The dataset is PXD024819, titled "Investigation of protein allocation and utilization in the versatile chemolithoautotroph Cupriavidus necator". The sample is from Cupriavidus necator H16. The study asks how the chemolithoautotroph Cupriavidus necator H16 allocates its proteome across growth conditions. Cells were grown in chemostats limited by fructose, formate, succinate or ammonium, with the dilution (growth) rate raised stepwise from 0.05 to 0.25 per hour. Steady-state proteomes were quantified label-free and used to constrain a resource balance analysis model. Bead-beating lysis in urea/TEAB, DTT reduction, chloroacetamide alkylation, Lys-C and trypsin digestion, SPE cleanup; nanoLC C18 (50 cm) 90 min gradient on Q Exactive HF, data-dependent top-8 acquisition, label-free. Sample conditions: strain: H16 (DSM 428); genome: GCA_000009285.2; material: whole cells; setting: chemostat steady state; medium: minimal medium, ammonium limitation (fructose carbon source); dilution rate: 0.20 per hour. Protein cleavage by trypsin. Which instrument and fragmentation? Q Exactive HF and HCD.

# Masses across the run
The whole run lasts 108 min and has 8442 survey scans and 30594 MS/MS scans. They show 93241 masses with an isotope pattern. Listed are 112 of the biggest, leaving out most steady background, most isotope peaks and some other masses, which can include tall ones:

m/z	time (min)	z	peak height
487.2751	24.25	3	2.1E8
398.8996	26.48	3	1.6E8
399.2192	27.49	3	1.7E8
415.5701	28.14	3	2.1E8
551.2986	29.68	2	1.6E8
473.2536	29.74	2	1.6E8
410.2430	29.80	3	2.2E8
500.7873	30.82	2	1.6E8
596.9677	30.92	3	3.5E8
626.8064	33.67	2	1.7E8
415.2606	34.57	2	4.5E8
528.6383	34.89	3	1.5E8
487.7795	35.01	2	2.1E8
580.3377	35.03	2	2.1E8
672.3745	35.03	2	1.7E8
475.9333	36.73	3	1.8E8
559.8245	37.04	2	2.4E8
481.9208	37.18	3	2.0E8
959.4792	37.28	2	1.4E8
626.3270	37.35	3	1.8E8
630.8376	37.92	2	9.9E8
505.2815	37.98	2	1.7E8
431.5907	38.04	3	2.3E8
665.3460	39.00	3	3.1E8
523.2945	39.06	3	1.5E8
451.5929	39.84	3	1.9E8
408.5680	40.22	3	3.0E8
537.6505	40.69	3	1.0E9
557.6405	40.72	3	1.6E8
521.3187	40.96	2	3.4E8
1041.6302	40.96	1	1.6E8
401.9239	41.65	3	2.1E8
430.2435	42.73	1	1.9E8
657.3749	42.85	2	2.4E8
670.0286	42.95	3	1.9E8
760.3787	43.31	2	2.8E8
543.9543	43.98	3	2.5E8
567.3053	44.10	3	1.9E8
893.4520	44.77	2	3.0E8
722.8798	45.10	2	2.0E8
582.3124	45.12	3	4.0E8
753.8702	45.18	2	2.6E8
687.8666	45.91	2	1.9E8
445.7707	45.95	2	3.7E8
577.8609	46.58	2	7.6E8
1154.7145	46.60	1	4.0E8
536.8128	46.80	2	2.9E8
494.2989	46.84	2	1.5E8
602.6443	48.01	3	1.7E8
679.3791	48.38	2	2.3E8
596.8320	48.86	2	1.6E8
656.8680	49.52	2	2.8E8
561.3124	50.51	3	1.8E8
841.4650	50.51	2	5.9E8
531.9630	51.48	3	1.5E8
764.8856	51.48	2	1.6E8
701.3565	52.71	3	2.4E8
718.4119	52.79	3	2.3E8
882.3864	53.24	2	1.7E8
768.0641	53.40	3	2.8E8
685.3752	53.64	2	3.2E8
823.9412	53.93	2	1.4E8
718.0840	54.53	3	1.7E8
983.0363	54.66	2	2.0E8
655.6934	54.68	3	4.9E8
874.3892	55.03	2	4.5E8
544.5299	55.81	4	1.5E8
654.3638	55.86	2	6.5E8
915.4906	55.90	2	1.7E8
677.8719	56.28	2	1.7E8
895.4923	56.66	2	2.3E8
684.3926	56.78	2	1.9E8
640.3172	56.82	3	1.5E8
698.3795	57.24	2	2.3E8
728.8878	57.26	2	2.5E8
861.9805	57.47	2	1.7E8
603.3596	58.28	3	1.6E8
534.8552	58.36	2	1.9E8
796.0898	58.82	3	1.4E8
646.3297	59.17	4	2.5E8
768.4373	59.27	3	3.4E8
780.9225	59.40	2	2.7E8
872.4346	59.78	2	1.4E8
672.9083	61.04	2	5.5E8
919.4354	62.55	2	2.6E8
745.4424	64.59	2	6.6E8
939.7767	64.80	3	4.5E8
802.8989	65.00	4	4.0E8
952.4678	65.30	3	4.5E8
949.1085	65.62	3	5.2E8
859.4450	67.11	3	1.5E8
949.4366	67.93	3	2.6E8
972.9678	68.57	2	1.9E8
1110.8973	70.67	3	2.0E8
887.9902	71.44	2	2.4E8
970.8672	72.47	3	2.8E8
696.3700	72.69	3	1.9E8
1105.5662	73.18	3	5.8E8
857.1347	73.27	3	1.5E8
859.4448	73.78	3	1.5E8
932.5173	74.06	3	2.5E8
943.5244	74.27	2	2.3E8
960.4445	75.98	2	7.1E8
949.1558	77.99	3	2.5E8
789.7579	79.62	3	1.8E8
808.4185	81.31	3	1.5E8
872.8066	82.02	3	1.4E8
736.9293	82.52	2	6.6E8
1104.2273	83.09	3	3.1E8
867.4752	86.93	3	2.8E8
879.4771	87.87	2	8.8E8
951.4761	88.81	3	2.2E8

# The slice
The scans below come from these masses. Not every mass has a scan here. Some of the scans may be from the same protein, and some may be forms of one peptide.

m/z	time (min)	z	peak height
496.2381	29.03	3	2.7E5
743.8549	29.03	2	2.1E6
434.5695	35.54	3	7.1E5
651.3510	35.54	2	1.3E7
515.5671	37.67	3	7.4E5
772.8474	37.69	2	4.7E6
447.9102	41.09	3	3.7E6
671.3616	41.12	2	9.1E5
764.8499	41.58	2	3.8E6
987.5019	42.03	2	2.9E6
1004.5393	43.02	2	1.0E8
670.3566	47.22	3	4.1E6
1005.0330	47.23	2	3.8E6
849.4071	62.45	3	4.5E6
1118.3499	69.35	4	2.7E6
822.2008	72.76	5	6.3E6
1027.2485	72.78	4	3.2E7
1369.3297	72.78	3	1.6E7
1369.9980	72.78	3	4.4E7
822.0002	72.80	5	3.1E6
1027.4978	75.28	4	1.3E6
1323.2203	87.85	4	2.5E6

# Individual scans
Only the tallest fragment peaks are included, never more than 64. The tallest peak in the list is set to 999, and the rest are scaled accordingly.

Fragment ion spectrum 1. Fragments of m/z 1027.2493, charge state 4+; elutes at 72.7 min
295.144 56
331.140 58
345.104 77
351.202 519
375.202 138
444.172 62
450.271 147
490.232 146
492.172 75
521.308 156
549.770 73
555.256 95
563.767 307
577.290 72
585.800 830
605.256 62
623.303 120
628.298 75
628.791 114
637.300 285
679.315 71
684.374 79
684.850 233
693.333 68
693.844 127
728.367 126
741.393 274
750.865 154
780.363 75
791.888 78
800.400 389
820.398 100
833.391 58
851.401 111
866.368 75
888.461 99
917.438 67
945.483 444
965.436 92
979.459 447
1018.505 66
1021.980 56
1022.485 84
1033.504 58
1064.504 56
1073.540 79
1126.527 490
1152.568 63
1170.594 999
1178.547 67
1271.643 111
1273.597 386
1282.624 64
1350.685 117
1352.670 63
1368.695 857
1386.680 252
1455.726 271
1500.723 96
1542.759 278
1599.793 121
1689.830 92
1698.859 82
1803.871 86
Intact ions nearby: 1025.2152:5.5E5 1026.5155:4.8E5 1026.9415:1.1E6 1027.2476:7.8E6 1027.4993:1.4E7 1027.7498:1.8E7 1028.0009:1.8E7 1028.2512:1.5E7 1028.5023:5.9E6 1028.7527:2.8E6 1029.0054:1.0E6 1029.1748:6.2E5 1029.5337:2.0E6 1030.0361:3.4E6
Identified fragments:
  351.202 y3
  450.271 y4
  521.308 y5
  684.374 y6
  741.393 y7
  888.461 y8
  945.483 y9
  1073.540 y10
  1170.594 y11
  585.800 y11++
  1271.643 y12
  1368.695 y13
  684.850 y13++
  1455.726 y14
  728.367 y14++
  1542.759 y15
  1689.830 y16
  1803.871 y17
  679.315 b7
  780.363 b8
  851.401 b9
  979.459 b10
  490.232 b10++
  1126.527 b11
  563.767 b11++
  1273.597 b12
  637.300 b12++
  1386.680 b13
  693.844 b13++
  1500.723 b14
  750.865 b14++
  1599.793 b15
  800.400 b15++
  1698.859 b16
  1021.980 b19++
  1282.624 b23++
  577.290 y11-NH3++
  1350.685 y13-H2O
  833.391 b9-H2O
  555.256 b11-NH3++
  628.298 b12-H2O++
  628.791 b12-NH3++
  791.888 b15-NH3++
  295.144 FF internal
  345.104 DND internal
  375.202 FIN internal
  444.172 VDND internal
  492.172 DNDF internal
  1022.485 b19++ iso1
Top hit: TNAPHSATAQFFINVVDNDFLNFSSPTPQGFGYAVFGK (99%)
Source protein: Peptidyl-prolyl cis-trans isomerase (ppiB, Q0KCB2)

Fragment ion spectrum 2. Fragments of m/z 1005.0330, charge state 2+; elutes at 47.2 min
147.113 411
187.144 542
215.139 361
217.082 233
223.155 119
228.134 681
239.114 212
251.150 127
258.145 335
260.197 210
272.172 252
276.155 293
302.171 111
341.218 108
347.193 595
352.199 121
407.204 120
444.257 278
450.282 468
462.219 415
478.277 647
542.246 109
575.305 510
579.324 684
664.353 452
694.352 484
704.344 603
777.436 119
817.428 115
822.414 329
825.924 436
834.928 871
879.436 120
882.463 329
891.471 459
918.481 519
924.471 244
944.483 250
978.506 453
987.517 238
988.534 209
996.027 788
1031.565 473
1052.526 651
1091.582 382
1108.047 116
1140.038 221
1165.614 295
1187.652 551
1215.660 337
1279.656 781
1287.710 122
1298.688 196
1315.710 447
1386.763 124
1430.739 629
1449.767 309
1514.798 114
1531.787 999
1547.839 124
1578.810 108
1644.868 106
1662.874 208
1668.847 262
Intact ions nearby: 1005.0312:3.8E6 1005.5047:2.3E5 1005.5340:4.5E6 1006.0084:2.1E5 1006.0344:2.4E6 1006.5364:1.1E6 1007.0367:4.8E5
Identified fragments:
  147.113 y1
  276.155 y2
  347.193 y3
  462.219 y4
  575.305 y5
  704.344 y6
  817.428 y7
  918.481 y8
  1031.565 y9
  1187.652 y11
  1315.710 y12
  1430.739 y13
  1531.787 y14
  1668.847 y15
  834.928 y15++
  891.471 y16++
  228.134 b2
  341.218 b3
  478.277 b4
  579.324 b5
  694.352 b6
  822.414 b7
  879.436 b8
  978.506 b9
  1091.582 b10
  1547.839 b14
  1662.874 b15
  258.145 y2-H2O
  1298.688 y12-NH3
  825.924 y15-H2O++
  882.463 y16-H2O++
  1287.710 b12-H2O
  1644.868 b15-H2O
  450.282 a4
  996.027 parent-H2O++
  187.144 IT-CO internal
  215.139 IT internal
  217.082 TN(+0.98) internal
  223.155 LH-CO internal
  239.114 HT internal
  251.150 LH internal
  352.199 LHT internal
Top hit: VQLHTN(+0.98)QGVITIELDAEK (99%)
Source protein: Peptidyl-prolyl cis-trans isomerase (ppiB, Q0KCB2)

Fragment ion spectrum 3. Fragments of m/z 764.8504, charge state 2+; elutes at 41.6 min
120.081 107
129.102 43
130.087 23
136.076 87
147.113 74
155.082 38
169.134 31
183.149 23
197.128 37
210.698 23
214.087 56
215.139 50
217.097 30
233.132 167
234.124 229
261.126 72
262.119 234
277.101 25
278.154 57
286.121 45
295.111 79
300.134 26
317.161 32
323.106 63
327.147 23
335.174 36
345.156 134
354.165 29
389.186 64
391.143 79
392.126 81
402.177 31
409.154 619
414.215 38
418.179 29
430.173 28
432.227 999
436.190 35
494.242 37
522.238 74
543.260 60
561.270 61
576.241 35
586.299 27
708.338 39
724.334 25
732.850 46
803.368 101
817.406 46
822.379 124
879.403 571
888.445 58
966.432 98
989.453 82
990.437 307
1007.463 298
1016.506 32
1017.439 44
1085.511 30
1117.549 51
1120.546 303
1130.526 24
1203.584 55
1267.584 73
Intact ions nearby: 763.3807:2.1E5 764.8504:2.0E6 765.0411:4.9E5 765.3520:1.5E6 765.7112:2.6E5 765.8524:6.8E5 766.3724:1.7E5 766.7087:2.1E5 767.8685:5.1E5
Identified fragments:
  147.113 y1
  278.154 y2
  335.174 y3
  432.227 y4
  561.270 y5
  708.338 y6
  822.379 y8
  879.403 y9
  1007.463 y10
  1120.546 y11
  1267.584 y12
  262.119 b2
  409.154 b3
  522.238 b4
  129.102 y1-H2O
  130.087 y1-NH3
  261.126 y2-NH3
  414.215 y4-H2O
  543.260 y5-H2O
  989.453 y10-H2O
  990.437 y10-NH3
  1203.584 y12-CH4SO
  345.156 b3-CH4SO
  391.143 b3-H2O
  392.126 b3-NH3
  586.299 b5-CH4SO
  1130.526 b11-CH4SO
  234.124 a2
  494.242 a4
  732.850 parent-CH4SO++
  155.082 PG internal
  286.121 PGM internal
  295.111 FM(+15.99) internal
  389.186 M(+15.99)IQ internal
  120.081 immonium F
Top hit: NFM(+15.99)IQGGGFEPGMK (99%)
Source protein: Peptidyl-prolyl cis-trans isomerase (ppiB, Q0KCB2)

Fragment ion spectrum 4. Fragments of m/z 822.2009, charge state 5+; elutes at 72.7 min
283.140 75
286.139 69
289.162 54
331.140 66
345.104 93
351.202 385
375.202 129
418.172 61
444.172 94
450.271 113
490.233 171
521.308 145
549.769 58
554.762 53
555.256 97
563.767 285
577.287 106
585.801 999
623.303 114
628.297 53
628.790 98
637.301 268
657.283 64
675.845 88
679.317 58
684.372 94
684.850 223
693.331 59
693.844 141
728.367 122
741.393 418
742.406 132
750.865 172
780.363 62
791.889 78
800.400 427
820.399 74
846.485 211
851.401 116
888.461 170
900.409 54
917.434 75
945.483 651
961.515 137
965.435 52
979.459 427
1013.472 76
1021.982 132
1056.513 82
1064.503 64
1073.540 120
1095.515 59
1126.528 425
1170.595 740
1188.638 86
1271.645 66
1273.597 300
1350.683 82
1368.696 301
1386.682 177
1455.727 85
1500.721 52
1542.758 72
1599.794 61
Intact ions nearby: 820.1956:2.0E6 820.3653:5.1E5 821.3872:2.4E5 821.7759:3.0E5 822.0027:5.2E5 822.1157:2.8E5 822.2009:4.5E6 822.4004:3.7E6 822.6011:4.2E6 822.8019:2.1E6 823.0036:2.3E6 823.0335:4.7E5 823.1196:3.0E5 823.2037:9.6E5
Identified fragments:
  351.202 y3
  450.271 y4
  521.308 y5
  684.372 y6
  741.393 y7
  888.461 y8
  945.483 y9
  1073.540 y10
  1170.595 y11
  585.801 y11++
  1271.645 y12
  1368.696 y13
  684.850 y13++
  1455.727 y14
  728.367 y14++
  1542.758 y15
  679.317 b7
  780.363 b8
  851.401 b9
  979.459 b10
  490.233 b10++
  1126.528 b11
  563.767 b11++
  1273.597 b12
  637.301 b12++
  1386.682 b13
  693.844 b13++
  1500.721 b14
  750.865 b14++
  1599.794 b15
  800.400 b15++
  1021.982 b19++
  1095.515 b20++
  1056.513 y10-NH3
  577.287 y11-NH3++
  1350.683 y13-H2O
  675.845 y13-H2O++
  554.762 b11-H2O++
  555.256 b11-NH3++
  628.297 b12-H2O++
  628.790 b12-NH3++
  791.889 b15-NH3++
  1013.472 b19-NH3++
  283.140 NAP internal
  286.139 SPT internal
  345.104 DND internal
  375.202 FIN internal
  444.172 VDND internal
Top hit: TNAPHSATAQFFINVVDNDFLNFSSPTPQGFGYAVFGK isolated at M+1 (98%)
Source protein: Peptidyl-prolyl cis-trans isomerase (ppiB, Q0KCB2)

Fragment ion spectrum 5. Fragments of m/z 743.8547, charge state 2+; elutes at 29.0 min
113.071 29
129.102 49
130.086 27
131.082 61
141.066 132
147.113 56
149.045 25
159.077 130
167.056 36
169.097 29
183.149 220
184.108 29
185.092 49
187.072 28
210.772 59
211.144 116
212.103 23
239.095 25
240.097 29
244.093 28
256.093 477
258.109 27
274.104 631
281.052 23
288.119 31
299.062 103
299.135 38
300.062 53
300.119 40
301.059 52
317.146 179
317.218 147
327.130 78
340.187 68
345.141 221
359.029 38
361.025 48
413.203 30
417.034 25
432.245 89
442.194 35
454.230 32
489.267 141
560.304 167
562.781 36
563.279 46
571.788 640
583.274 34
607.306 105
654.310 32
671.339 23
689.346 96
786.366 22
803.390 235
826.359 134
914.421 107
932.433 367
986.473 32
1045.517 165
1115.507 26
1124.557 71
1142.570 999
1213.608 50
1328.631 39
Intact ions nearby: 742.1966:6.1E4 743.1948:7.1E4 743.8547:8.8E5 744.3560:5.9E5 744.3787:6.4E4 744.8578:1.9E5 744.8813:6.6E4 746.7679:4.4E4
Identified fragments:
  147.113 y1
  317.218 y3
  432.245 y4
  489.267 y5
  560.304 y6
  689.346 y7
  803.390 y8
  932.433 y9
  1045.517 y10
  1142.570 y11
  571.788 y11++
  1213.608 y12
  607.306 y12++
  1328.631 y13
  159.077 b2
  274.104 b3
  345.141 b4
  442.194 b5
  129.102 y1-H2O
  130.086 y1-NH3
  671.339 y7-H2O
  786.366 y8-NH3
  914.421 y9-H2O
  1124.557 y11-H2O
  562.781 y11-H2O++
  563.279 y11-NH3++
  141.066 b2-H2O
  256.093 b3-H2O
  327.130 b4-H2O
  131.082 a2
  317.146 a4
  169.097 AP internal
  183.149 PI-CO internal
  187.072 DA internal
  211.144 PI internal
  240.097 EAG-H2O internal
  244.093 EN internal
  258.109 EAG internal
  288.119 TDA internal
  340.187 PIE internal
  454.230 PIEN internal
  583.274 PIENE internal
  654.310 PIENEA internal
Top hit: GTDAPIENEAGN(+0.98)GLK (99%)
Source protein: Peptidyl-prolyl cis-trans isomerase (ppiB, Q0KCB2)

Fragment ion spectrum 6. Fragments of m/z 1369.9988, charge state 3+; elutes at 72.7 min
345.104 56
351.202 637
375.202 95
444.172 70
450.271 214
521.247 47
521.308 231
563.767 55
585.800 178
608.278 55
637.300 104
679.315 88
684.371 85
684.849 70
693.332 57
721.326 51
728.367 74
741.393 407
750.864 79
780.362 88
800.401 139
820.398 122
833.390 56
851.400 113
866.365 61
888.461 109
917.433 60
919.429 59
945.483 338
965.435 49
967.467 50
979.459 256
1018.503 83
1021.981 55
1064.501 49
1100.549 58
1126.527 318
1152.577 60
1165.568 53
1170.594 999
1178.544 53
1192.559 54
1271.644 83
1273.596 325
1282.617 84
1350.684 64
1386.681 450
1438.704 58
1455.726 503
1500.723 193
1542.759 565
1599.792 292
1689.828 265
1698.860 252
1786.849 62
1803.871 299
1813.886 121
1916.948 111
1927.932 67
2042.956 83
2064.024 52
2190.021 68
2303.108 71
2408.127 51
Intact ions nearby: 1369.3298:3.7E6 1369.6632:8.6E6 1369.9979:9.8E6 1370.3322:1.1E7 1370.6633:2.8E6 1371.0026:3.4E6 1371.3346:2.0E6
Identified fragments:
  351.202 y3
  450.271 y4
  521.308 y5
  684.371 y6
  741.393 y7
  888.461 y8
  945.483 y9
  1170.594 y11
  585.800 y11++
  1271.644 y12
  684.849 y13++
  1455.726 y14
  728.367 y14++
  1542.759 y15
  1689.828 y16
  1803.871 y17
  1916.948 y18
  2064.024 y19
  2408.127 y22
  521.247 b5
  608.278 b6
  679.315 b7
  780.362 b8
  851.400 b9
  979.459 b10
  1126.527 b11
  563.767 b11++
  1273.596 b12
  637.300 b12++
  1386.681 b13
  1500.723 b14
  750.864 b14++
  1599.792 b15
  800.401 b15++
  1698.860 b16
  1813.886 b17
  1927.932 b18
  2042.956 b19
  1021.981 b19++
  2190.021 b20
  2303.108 b21
  1282.617 b23++
  1350.684 y13-H2O
  1438.704 y14-NH3
  1786.849 y17-NH3
  833.390 b9-H2O
  345.104 DND internal
  375.202 FIN internal
  444.172 VDND internal
Top hit: TNAPHSATAQFFINVVDNDFLNFSSPTPQGFGYAVFGK isolated at M+2 (99%)
Source protein: Peptidyl-prolyl cis-trans isomerase (ppiB, Q0KCB2)

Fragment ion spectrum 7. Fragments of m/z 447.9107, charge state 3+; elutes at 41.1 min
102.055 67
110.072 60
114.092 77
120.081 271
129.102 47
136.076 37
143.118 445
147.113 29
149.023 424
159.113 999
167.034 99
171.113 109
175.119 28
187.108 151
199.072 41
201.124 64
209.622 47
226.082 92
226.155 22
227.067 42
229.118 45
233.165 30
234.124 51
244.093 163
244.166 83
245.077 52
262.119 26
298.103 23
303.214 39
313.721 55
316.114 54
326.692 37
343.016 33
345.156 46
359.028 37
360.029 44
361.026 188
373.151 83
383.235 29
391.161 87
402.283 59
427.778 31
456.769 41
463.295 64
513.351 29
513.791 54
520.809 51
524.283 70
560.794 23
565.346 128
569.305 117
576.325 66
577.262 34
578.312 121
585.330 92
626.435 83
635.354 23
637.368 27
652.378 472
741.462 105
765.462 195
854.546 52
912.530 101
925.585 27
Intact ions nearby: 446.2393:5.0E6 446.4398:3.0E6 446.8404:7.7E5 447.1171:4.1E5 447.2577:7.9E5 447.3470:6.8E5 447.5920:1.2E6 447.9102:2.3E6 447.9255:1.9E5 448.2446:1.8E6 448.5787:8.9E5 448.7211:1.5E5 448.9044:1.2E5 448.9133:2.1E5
Identified fragments:
  147.113 y1
  303.214 y2
  402.283 y3
  565.346 y4
  652.378 y5
  326.692 y5++
  765.462 y6
  383.235 y6++
  912.530 y7
  456.769 y7++
  513.791 y8++
  578.312 y9++
  187.108 b2
  577.262 b5
  129.102 y1-H2O
  635.354 y5-NH3
  569.305 y9-H2O++
  159.113 a2
  201.124 LS internal
  226.082 EN-H2O internal
  229.118 VE internal
  234.124 NF-CO internal
  244.093 EN internal
  262.119 NF internal
  373.151 ENF-H2O internal
  391.161 ENF internal
  102.055 immonium E
  120.081 immonium F
  136.076 immonium Y
Top hit: SVENFLSYVRK (99%)
Source protein: Peptidyl-prolyl cis-trans isomerase (ppiB, Q0KCB2)

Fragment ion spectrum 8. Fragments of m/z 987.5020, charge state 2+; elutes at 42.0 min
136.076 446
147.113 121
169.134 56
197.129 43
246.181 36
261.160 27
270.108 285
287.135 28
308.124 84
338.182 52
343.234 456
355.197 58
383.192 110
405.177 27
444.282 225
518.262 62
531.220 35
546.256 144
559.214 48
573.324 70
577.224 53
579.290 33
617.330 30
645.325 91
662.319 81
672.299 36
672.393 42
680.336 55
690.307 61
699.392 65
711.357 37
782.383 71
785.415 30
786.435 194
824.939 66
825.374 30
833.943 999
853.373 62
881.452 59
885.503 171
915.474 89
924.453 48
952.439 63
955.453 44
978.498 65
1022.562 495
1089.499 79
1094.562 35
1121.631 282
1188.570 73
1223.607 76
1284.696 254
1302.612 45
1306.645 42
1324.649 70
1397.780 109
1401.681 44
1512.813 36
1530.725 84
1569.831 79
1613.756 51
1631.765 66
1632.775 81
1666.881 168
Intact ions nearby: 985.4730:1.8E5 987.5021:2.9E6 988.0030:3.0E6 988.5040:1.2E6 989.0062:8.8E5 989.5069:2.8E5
Identified fragments:
  147.113 y1
  246.181 y2
  343.234 y3
  444.282 y4
  573.324 y5
  672.393 y6
  786.435 y7
  885.503 y8
  1022.562 y9
  1121.631 y10
  1284.696 y11
  1397.780 y12
  699.392 y12++
  1512.813 y13
  1569.831 y14
  785.415 y14++
  1666.881 y15
  833.943 y15++
  915.474 y16++
  308.124 b3
  405.177 b4
  577.224 b6
  690.307 b7
  853.373 b8
  952.439 b9
  1089.499 b10
  1188.570 b11
  1302.612 b12
  1401.681 b13
  1530.725 b14
  1631.765 b15
  824.939 y15-H2O++
  559.214 b6-H2O
  672.299 b7-H2O
  1613.756 b15-H2O
  662.319 a7
  825.374 a8
  978.498 parent-H2O++
  169.134 PV-CO internal
  197.129 PV internal
  270.108 PGD internal
  383.192 PGDL internal
  546.256 PGDLY internal
  645.325 PGDLYV internal
  136.076 immonium Y
  1632.775 b15 iso1
Top hit: SGYPGDLYVHVNVETPVK (99%)
Source protein: Chaperone protein DnaJ (dnaJ, Q0K758)

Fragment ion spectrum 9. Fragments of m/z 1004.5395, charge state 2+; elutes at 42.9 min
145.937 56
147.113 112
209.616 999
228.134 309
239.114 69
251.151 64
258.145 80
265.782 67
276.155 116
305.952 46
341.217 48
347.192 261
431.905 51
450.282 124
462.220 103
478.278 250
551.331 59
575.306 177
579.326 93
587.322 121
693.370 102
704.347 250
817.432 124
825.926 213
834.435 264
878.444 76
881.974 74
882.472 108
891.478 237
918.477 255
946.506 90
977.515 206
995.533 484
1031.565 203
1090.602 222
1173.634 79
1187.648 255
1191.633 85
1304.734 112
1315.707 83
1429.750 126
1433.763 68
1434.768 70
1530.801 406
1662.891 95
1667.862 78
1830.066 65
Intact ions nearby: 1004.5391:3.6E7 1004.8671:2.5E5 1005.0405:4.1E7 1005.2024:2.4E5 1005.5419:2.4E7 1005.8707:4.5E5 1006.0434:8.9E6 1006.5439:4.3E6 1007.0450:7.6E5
Compared with scan 2, the neutral mass is about 0.99 Da lighter. Recurring here: that scan's y4, y5, y6, y7, y8, y9, y11 and y12. Moved by the same mass: that scan's b6 to 693.370, b8 to 878.444, b9 to 977.515, b10 to 1090.602, y13 to 1429.750.
Identified fragments:
  147.113 y1
  276.155 y2
  347.192 y3
  462.220 y4
  575.306 y5
  704.347 y6
  817.432 y7
  918.477 y8
  1031.565 y9
  1187.648 y11
  1315.707 y12
  1429.750 y13
  1530.801 y14
  1667.862 y15
  834.435 y15++
  228.134 b2
  341.217 b3
  478.278 b4
  579.326 b5
  693.370 b6
  878.444 b8
  977.515 b9
  1090.602 b10
  1304.734 b12
  1433.763 b13
  258.145 y2-H2O
  825.926 y15-NH3++
  881.974 y16-H2O++
  882.472 y16-NH3++
  1173.634 b11-H2O
  587.322 b11-H2O++
  450.282 a4
  551.331 a5
  995.533 parent-H2O++
  239.114 HT internal
  251.151 LH internal
  1434.768 b13 iso1
Top hit: VQLHTNQGVITIELDAEK (99%)
Source protein: Peptidyl-prolyl cis-trans isomerase (ppiB, Q0KCB2)

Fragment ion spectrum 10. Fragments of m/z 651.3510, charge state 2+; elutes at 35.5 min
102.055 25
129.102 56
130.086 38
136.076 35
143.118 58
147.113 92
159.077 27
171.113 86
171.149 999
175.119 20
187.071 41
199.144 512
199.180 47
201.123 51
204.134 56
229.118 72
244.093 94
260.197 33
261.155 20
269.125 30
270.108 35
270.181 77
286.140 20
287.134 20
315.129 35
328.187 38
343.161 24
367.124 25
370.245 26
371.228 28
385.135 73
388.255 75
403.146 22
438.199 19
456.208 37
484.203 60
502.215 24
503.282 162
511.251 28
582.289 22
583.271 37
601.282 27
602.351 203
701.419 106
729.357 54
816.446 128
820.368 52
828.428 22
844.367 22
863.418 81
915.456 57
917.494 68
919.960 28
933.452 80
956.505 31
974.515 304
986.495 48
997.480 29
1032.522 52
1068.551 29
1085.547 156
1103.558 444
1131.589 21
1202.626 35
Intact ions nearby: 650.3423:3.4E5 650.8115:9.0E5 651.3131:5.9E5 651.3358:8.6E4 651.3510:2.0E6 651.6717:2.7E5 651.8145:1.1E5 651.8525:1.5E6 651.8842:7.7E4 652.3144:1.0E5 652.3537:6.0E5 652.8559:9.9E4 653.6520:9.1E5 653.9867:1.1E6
Identified fragments:
  147.113 y1
  260.197 y2
  388.255 y3
  503.282 y4
  602.351 y5
  701.419 y6
  816.446 y7
  917.494 y8
  974.515 y9
  1103.558 y10
  1202.626 y11
  199.144 b2
  328.187 b3
  601.282 b6
  129.102 y1-H2O
  130.086 y1-NH3
  370.245 y3-H2O
  371.228 y3-NH3
  956.505 y9-H2O
  1085.547 y10-H2O
  583.271 b6-H2O
  171.149 a2
  159.077 GT internal
  201.123 VE-CO internal
  229.118 VE internal
  286.140 VEG internal
  343.161 VDQ internal
  403.146 EGTD internal
  102.055 immonium E
Top hit: VVEGTDVVDQIK (99%)
Source protein: Peptidyl-prolyl cis-trans isomerase (ppiB, Q0KCB2)
Probable co-eluting peptide: ADGAASVFASYNK/2 at m/z 650.81, with b2 187.071, b3 244.093, y2 261.155, b4 315.129, y4 511.251, y5 582.289, y6 729.357, y7 828.428, y8 915.456, y9 986.495

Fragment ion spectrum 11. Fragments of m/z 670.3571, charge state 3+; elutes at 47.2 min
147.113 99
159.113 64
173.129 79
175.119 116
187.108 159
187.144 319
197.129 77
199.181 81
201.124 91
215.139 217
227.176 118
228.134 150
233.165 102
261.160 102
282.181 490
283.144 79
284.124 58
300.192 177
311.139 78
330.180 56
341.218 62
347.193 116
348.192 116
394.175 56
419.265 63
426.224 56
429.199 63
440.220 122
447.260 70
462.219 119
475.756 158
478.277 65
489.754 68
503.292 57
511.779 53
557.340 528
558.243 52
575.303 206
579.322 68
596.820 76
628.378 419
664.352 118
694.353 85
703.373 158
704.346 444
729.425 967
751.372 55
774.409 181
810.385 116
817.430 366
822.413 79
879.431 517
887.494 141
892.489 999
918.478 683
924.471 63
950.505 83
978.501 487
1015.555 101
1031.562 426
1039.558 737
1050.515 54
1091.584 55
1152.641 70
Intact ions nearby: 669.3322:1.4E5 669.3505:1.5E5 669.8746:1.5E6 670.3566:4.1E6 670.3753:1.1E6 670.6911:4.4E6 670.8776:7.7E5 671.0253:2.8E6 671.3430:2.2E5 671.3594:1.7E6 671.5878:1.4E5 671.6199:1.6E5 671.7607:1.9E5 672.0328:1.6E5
Same neutral mass as scan 2, in a different charge state and at about the same time. Shared peaks include scan 2's y1, y3, y4, y5, y6, y7, y8 and y9.
Identified fragments:
  147.113 y1
  347.193 y3
  462.219 y4
  575.303 y5
  704.346 y6
  817.430 y7
  918.478 y8
  1031.562 y9
  228.134 b2
  341.218 b3
  478.277 b4
  579.322 b5
  694.353 b6
  822.413 b7
  879.431 b8
  440.220 b8++
  978.501 b9
  489.754 b9++
  1091.584 b10
  596.820 b11++
  950.505 a9
  664.352 parent-H2O+++
  429.199 ELDA internal
Top hit: VQLHTN(+0.98)QGVITIELDAEK (98%)
Source protein: Peptidyl-prolyl cis-trans isomerase (ppiB, Q0KCB2)

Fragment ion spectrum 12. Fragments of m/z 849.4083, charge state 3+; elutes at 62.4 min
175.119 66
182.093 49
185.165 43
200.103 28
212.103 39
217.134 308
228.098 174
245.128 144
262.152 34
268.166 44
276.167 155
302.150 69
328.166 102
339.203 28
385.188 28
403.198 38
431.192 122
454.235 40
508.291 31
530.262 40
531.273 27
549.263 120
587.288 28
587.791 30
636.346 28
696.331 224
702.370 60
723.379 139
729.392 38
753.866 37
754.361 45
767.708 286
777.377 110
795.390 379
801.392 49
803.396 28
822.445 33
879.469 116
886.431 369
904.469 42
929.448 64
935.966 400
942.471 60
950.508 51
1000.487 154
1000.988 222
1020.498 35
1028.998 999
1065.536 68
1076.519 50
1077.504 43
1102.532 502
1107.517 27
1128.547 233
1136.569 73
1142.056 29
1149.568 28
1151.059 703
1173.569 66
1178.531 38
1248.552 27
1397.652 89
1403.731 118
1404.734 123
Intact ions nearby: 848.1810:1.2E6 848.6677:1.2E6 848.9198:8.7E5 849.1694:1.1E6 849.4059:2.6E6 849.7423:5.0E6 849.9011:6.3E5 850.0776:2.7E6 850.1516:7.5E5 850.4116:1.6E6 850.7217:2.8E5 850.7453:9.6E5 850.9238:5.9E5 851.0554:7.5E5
Identified fragments:
  175.119 y1
  276.167 y2
  549.263 y5
  696.331 y6
  942.471 y8
  1128.547 y9
  1397.652 y12
  777.377 y13++
  886.431 y15++
  935.966 y16++
  1000.487 y17++
  1028.998 y18++
  1102.532 y19++
  1151.059 y20++
  767.708 y20+++
  801.392 y21+++
  1149.568 b11
  1142.056 y20-H2O++
  228.098 b3-H2O
  217.134 PF-CO internal
  245.128 PF internal
  302.150 PFG internal
  403.198 TPFG internal
  431.192 PFGE internal
  530.262 PFGEV internal
  1000.988 y17++ iso1
Top hit: GSTPFGEVAFRPGDWFVFGSETR (99%)
Source protein: tRNA (cytidine(34)-2'-O)-methyltransferase (trmL, Q0KET2)

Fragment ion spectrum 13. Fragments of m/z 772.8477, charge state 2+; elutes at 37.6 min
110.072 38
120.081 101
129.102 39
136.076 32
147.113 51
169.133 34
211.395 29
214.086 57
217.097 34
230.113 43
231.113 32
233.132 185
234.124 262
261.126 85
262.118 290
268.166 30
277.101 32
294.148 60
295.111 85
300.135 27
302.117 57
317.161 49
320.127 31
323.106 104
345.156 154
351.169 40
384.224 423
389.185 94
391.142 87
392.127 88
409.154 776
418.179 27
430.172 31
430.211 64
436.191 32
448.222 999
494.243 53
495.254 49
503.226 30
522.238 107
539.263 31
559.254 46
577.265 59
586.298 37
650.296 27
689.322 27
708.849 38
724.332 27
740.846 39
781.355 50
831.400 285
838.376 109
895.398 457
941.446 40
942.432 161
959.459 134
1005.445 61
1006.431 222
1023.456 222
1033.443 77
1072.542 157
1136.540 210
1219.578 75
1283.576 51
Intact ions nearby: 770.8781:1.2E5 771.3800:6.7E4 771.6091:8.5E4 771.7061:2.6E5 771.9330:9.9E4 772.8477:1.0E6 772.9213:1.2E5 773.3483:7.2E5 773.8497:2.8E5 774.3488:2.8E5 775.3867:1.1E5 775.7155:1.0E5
Compared with scan 3, this peptide measures about 15.99 Da heavier. Recurring here: that scan's b2, b3, b4 and y1. Moved by the same mass: that scan's y2 to 294.148, y3 to 351.169, y4 to 448.222, y5 to 577.265, y6 to 724.332.
Identified fragments:
  147.113 y1
  294.148 y2
  351.169 y3
  448.222 y4
  577.265 y5
  724.332 y6
  781.355 y7
  838.376 y8
  895.398 y9
  1023.456 y10
  1136.540 y11
  1283.576 y12
  262.118 b2
  409.154 b3
  522.238 b4
  650.296 b5
  129.102 y1-H2O
  384.224 y4-CH4SO
  430.211 y4-H2O
  559.254 y5-H2O
  831.400 y9-CH4SO
  959.459 y10-CH4SO
  1005.445 y10-H2O
  1006.431 y10-NH3
  503.226 y10-H2O++
  1072.542 y11-CH4SO
  1219.578 y12-CH4SO
  345.156 b3-CH4SO
  391.142 b3-H2O
  392.127 b3-NH3
  586.298 b5-CH4SO
  234.124 a2
  494.243 a4
  740.846 parent-CH4SO++
  233.132 M(+15.99)I-CO internal
  261.126 M(+15.99)I internal
  295.111 FM(+15.99) internal
  302.117 PGM(+15.99) internal
  389.185 M(+15.99)IQ internal
  120.081 immonium F
Top hit: NFM(+15.99)IQGGGFEPGM(+15.99)K (99%)
Source protein: Peptidyl-prolyl cis-trans isomerase (ppiB, Q0KCB2)

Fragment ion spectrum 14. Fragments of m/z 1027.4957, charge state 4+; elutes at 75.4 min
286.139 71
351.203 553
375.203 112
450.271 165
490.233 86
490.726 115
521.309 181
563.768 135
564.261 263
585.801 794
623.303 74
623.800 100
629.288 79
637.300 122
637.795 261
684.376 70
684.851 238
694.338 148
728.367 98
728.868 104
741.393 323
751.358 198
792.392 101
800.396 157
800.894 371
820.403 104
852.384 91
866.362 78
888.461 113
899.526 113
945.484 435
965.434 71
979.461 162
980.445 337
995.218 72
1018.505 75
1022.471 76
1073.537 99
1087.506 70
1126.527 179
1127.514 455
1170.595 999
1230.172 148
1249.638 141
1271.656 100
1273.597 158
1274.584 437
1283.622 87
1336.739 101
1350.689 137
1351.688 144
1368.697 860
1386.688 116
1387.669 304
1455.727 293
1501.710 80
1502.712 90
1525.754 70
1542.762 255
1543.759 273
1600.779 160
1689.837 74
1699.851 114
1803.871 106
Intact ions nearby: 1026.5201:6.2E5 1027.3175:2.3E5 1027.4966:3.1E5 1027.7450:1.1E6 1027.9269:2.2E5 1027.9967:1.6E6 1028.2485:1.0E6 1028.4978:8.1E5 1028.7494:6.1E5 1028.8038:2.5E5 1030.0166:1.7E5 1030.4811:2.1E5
Against scan 1, this peptide measures about 0.99 Da heavier. Recurring here: scan 1's y11++, y13, y13++, y14, y14++, y15, y16 and y17. Moved by the same mass, divided by the ion's charge: scan 1's b9 to 852.384, b10 to 980.445, b10++ to 490.726, b11 to 1127.514, b11++ to 564.261.
Identified fragments:
  351.203 y3
  450.271 y4
  521.309 y5
  684.376 y6
  741.393 y7
  888.461 y8
  945.484 y9
  1073.537 y10
  1170.595 y11
  585.801 y11++
  1368.697 y13
  684.851 y13++
  1455.727 y14
  728.367 y14++
  1542.762 y15
  1689.837 y16
  1803.871 y17
  852.384 b9
  980.445 b10
  490.726 b10++
  1127.514 b11
  564.261 b11++
  1274.584 b12
  637.795 b12++
  1387.669 b13
  694.338 b13++
  1501.710 b14
  751.358 b14++
  1600.779 b15
  800.894 b15++
  1699.851 b16
  1022.471 b19++
  1350.689 y13-H2O
  1087.506 b20-NH3++
  286.139 SPT internal
  375.203 FIN internal
  490.233 NDFL internal
  728.868 y14++ iso1
  1351.688 y13-H2O iso1
  1502.712 b14 iso1
  1543.759 y15 iso1
Top hit: TN(+0.98)APHSATAQFFINVVDNDFLNFSSPTPQGFGYAVFGK (85%) or anything else (15%)
Source protein: Peptidyl-prolyl cis-trans isomerase (ppiB, Q0KCB2)

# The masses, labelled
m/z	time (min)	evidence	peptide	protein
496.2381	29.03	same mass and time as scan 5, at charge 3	GTDAPIENEAGN(+0.98)GLK	ppiB
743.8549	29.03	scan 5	GTDAPIENEAGN(+0.98)GLK	ppiB
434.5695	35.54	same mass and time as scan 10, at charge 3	VVEGTDVVDQIK	ppiB
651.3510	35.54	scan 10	VVEGTDVVDQIK	ppiB
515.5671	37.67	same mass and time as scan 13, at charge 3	NFM(+15.99)IQGGGFEPGM(+15.99)K	ppiB
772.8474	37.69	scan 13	NFM(+15.99)IQGGGFEPGM(+15.99)K	ppiB
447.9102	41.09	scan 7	SVENFLSYVRK	ppiB
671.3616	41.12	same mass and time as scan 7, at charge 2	SVENFLSYVRK	ppiB
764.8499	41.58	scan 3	NFM(+15.99)IQGGGFEPGMK	ppiB
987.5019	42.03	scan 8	SGYPGDLYVHVNVETPVK	dnaJ
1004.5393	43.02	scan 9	VQLHTNQGVITIELDAEK	ppiB
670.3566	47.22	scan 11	VQLHTN(+0.98)QGVITIELDAEK	ppiB
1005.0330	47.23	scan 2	VQLHTN(+0.98)QGVITIELDAEK	ppiB
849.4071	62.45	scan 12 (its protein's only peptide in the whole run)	GSTPFGEVAFRPGDWFVFGSETR	trmL (rests on one peptide)
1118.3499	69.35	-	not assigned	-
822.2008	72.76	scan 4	TNAPHSATAQFFINVVDNDFLNFSSPTPQGFGYAVFGK isolated at M+1	ppiB
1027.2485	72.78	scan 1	TNAPHSATAQFFINVVDNDFLNFSSPTPQGFGYAVFGK	ppiB
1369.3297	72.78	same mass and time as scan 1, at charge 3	TNAPHSATAQFFINVVDNDFLNFSSPTPQGFGYAVFGK	ppiB
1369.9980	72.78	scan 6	TNAPHSATAQFFINVVDNDFLNFSSPTPQGFGYAVFGK isolated at M+2	ppiB
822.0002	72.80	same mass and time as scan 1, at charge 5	TNAPHSATAQFFINVVDNDFLNFSSPTPQGFGYAVFGK	ppiB
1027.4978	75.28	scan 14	TN(+0.98)APHSATAQFFINVVDNDFLNFSSPTPQGFGYAVFGK	ppiB
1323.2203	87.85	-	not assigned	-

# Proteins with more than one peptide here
- Scans 1, 2, 3, 4, 5, 6, 7, 9, 10, 11, 13 and 14: 6 peptides of Peptidyl-prolyl cis-trans isomerase (ppiB, Q0KCB2). These scans cover residues 4-21, 25-35, 49-62, 65-79 and 90-139 of its 166 residues.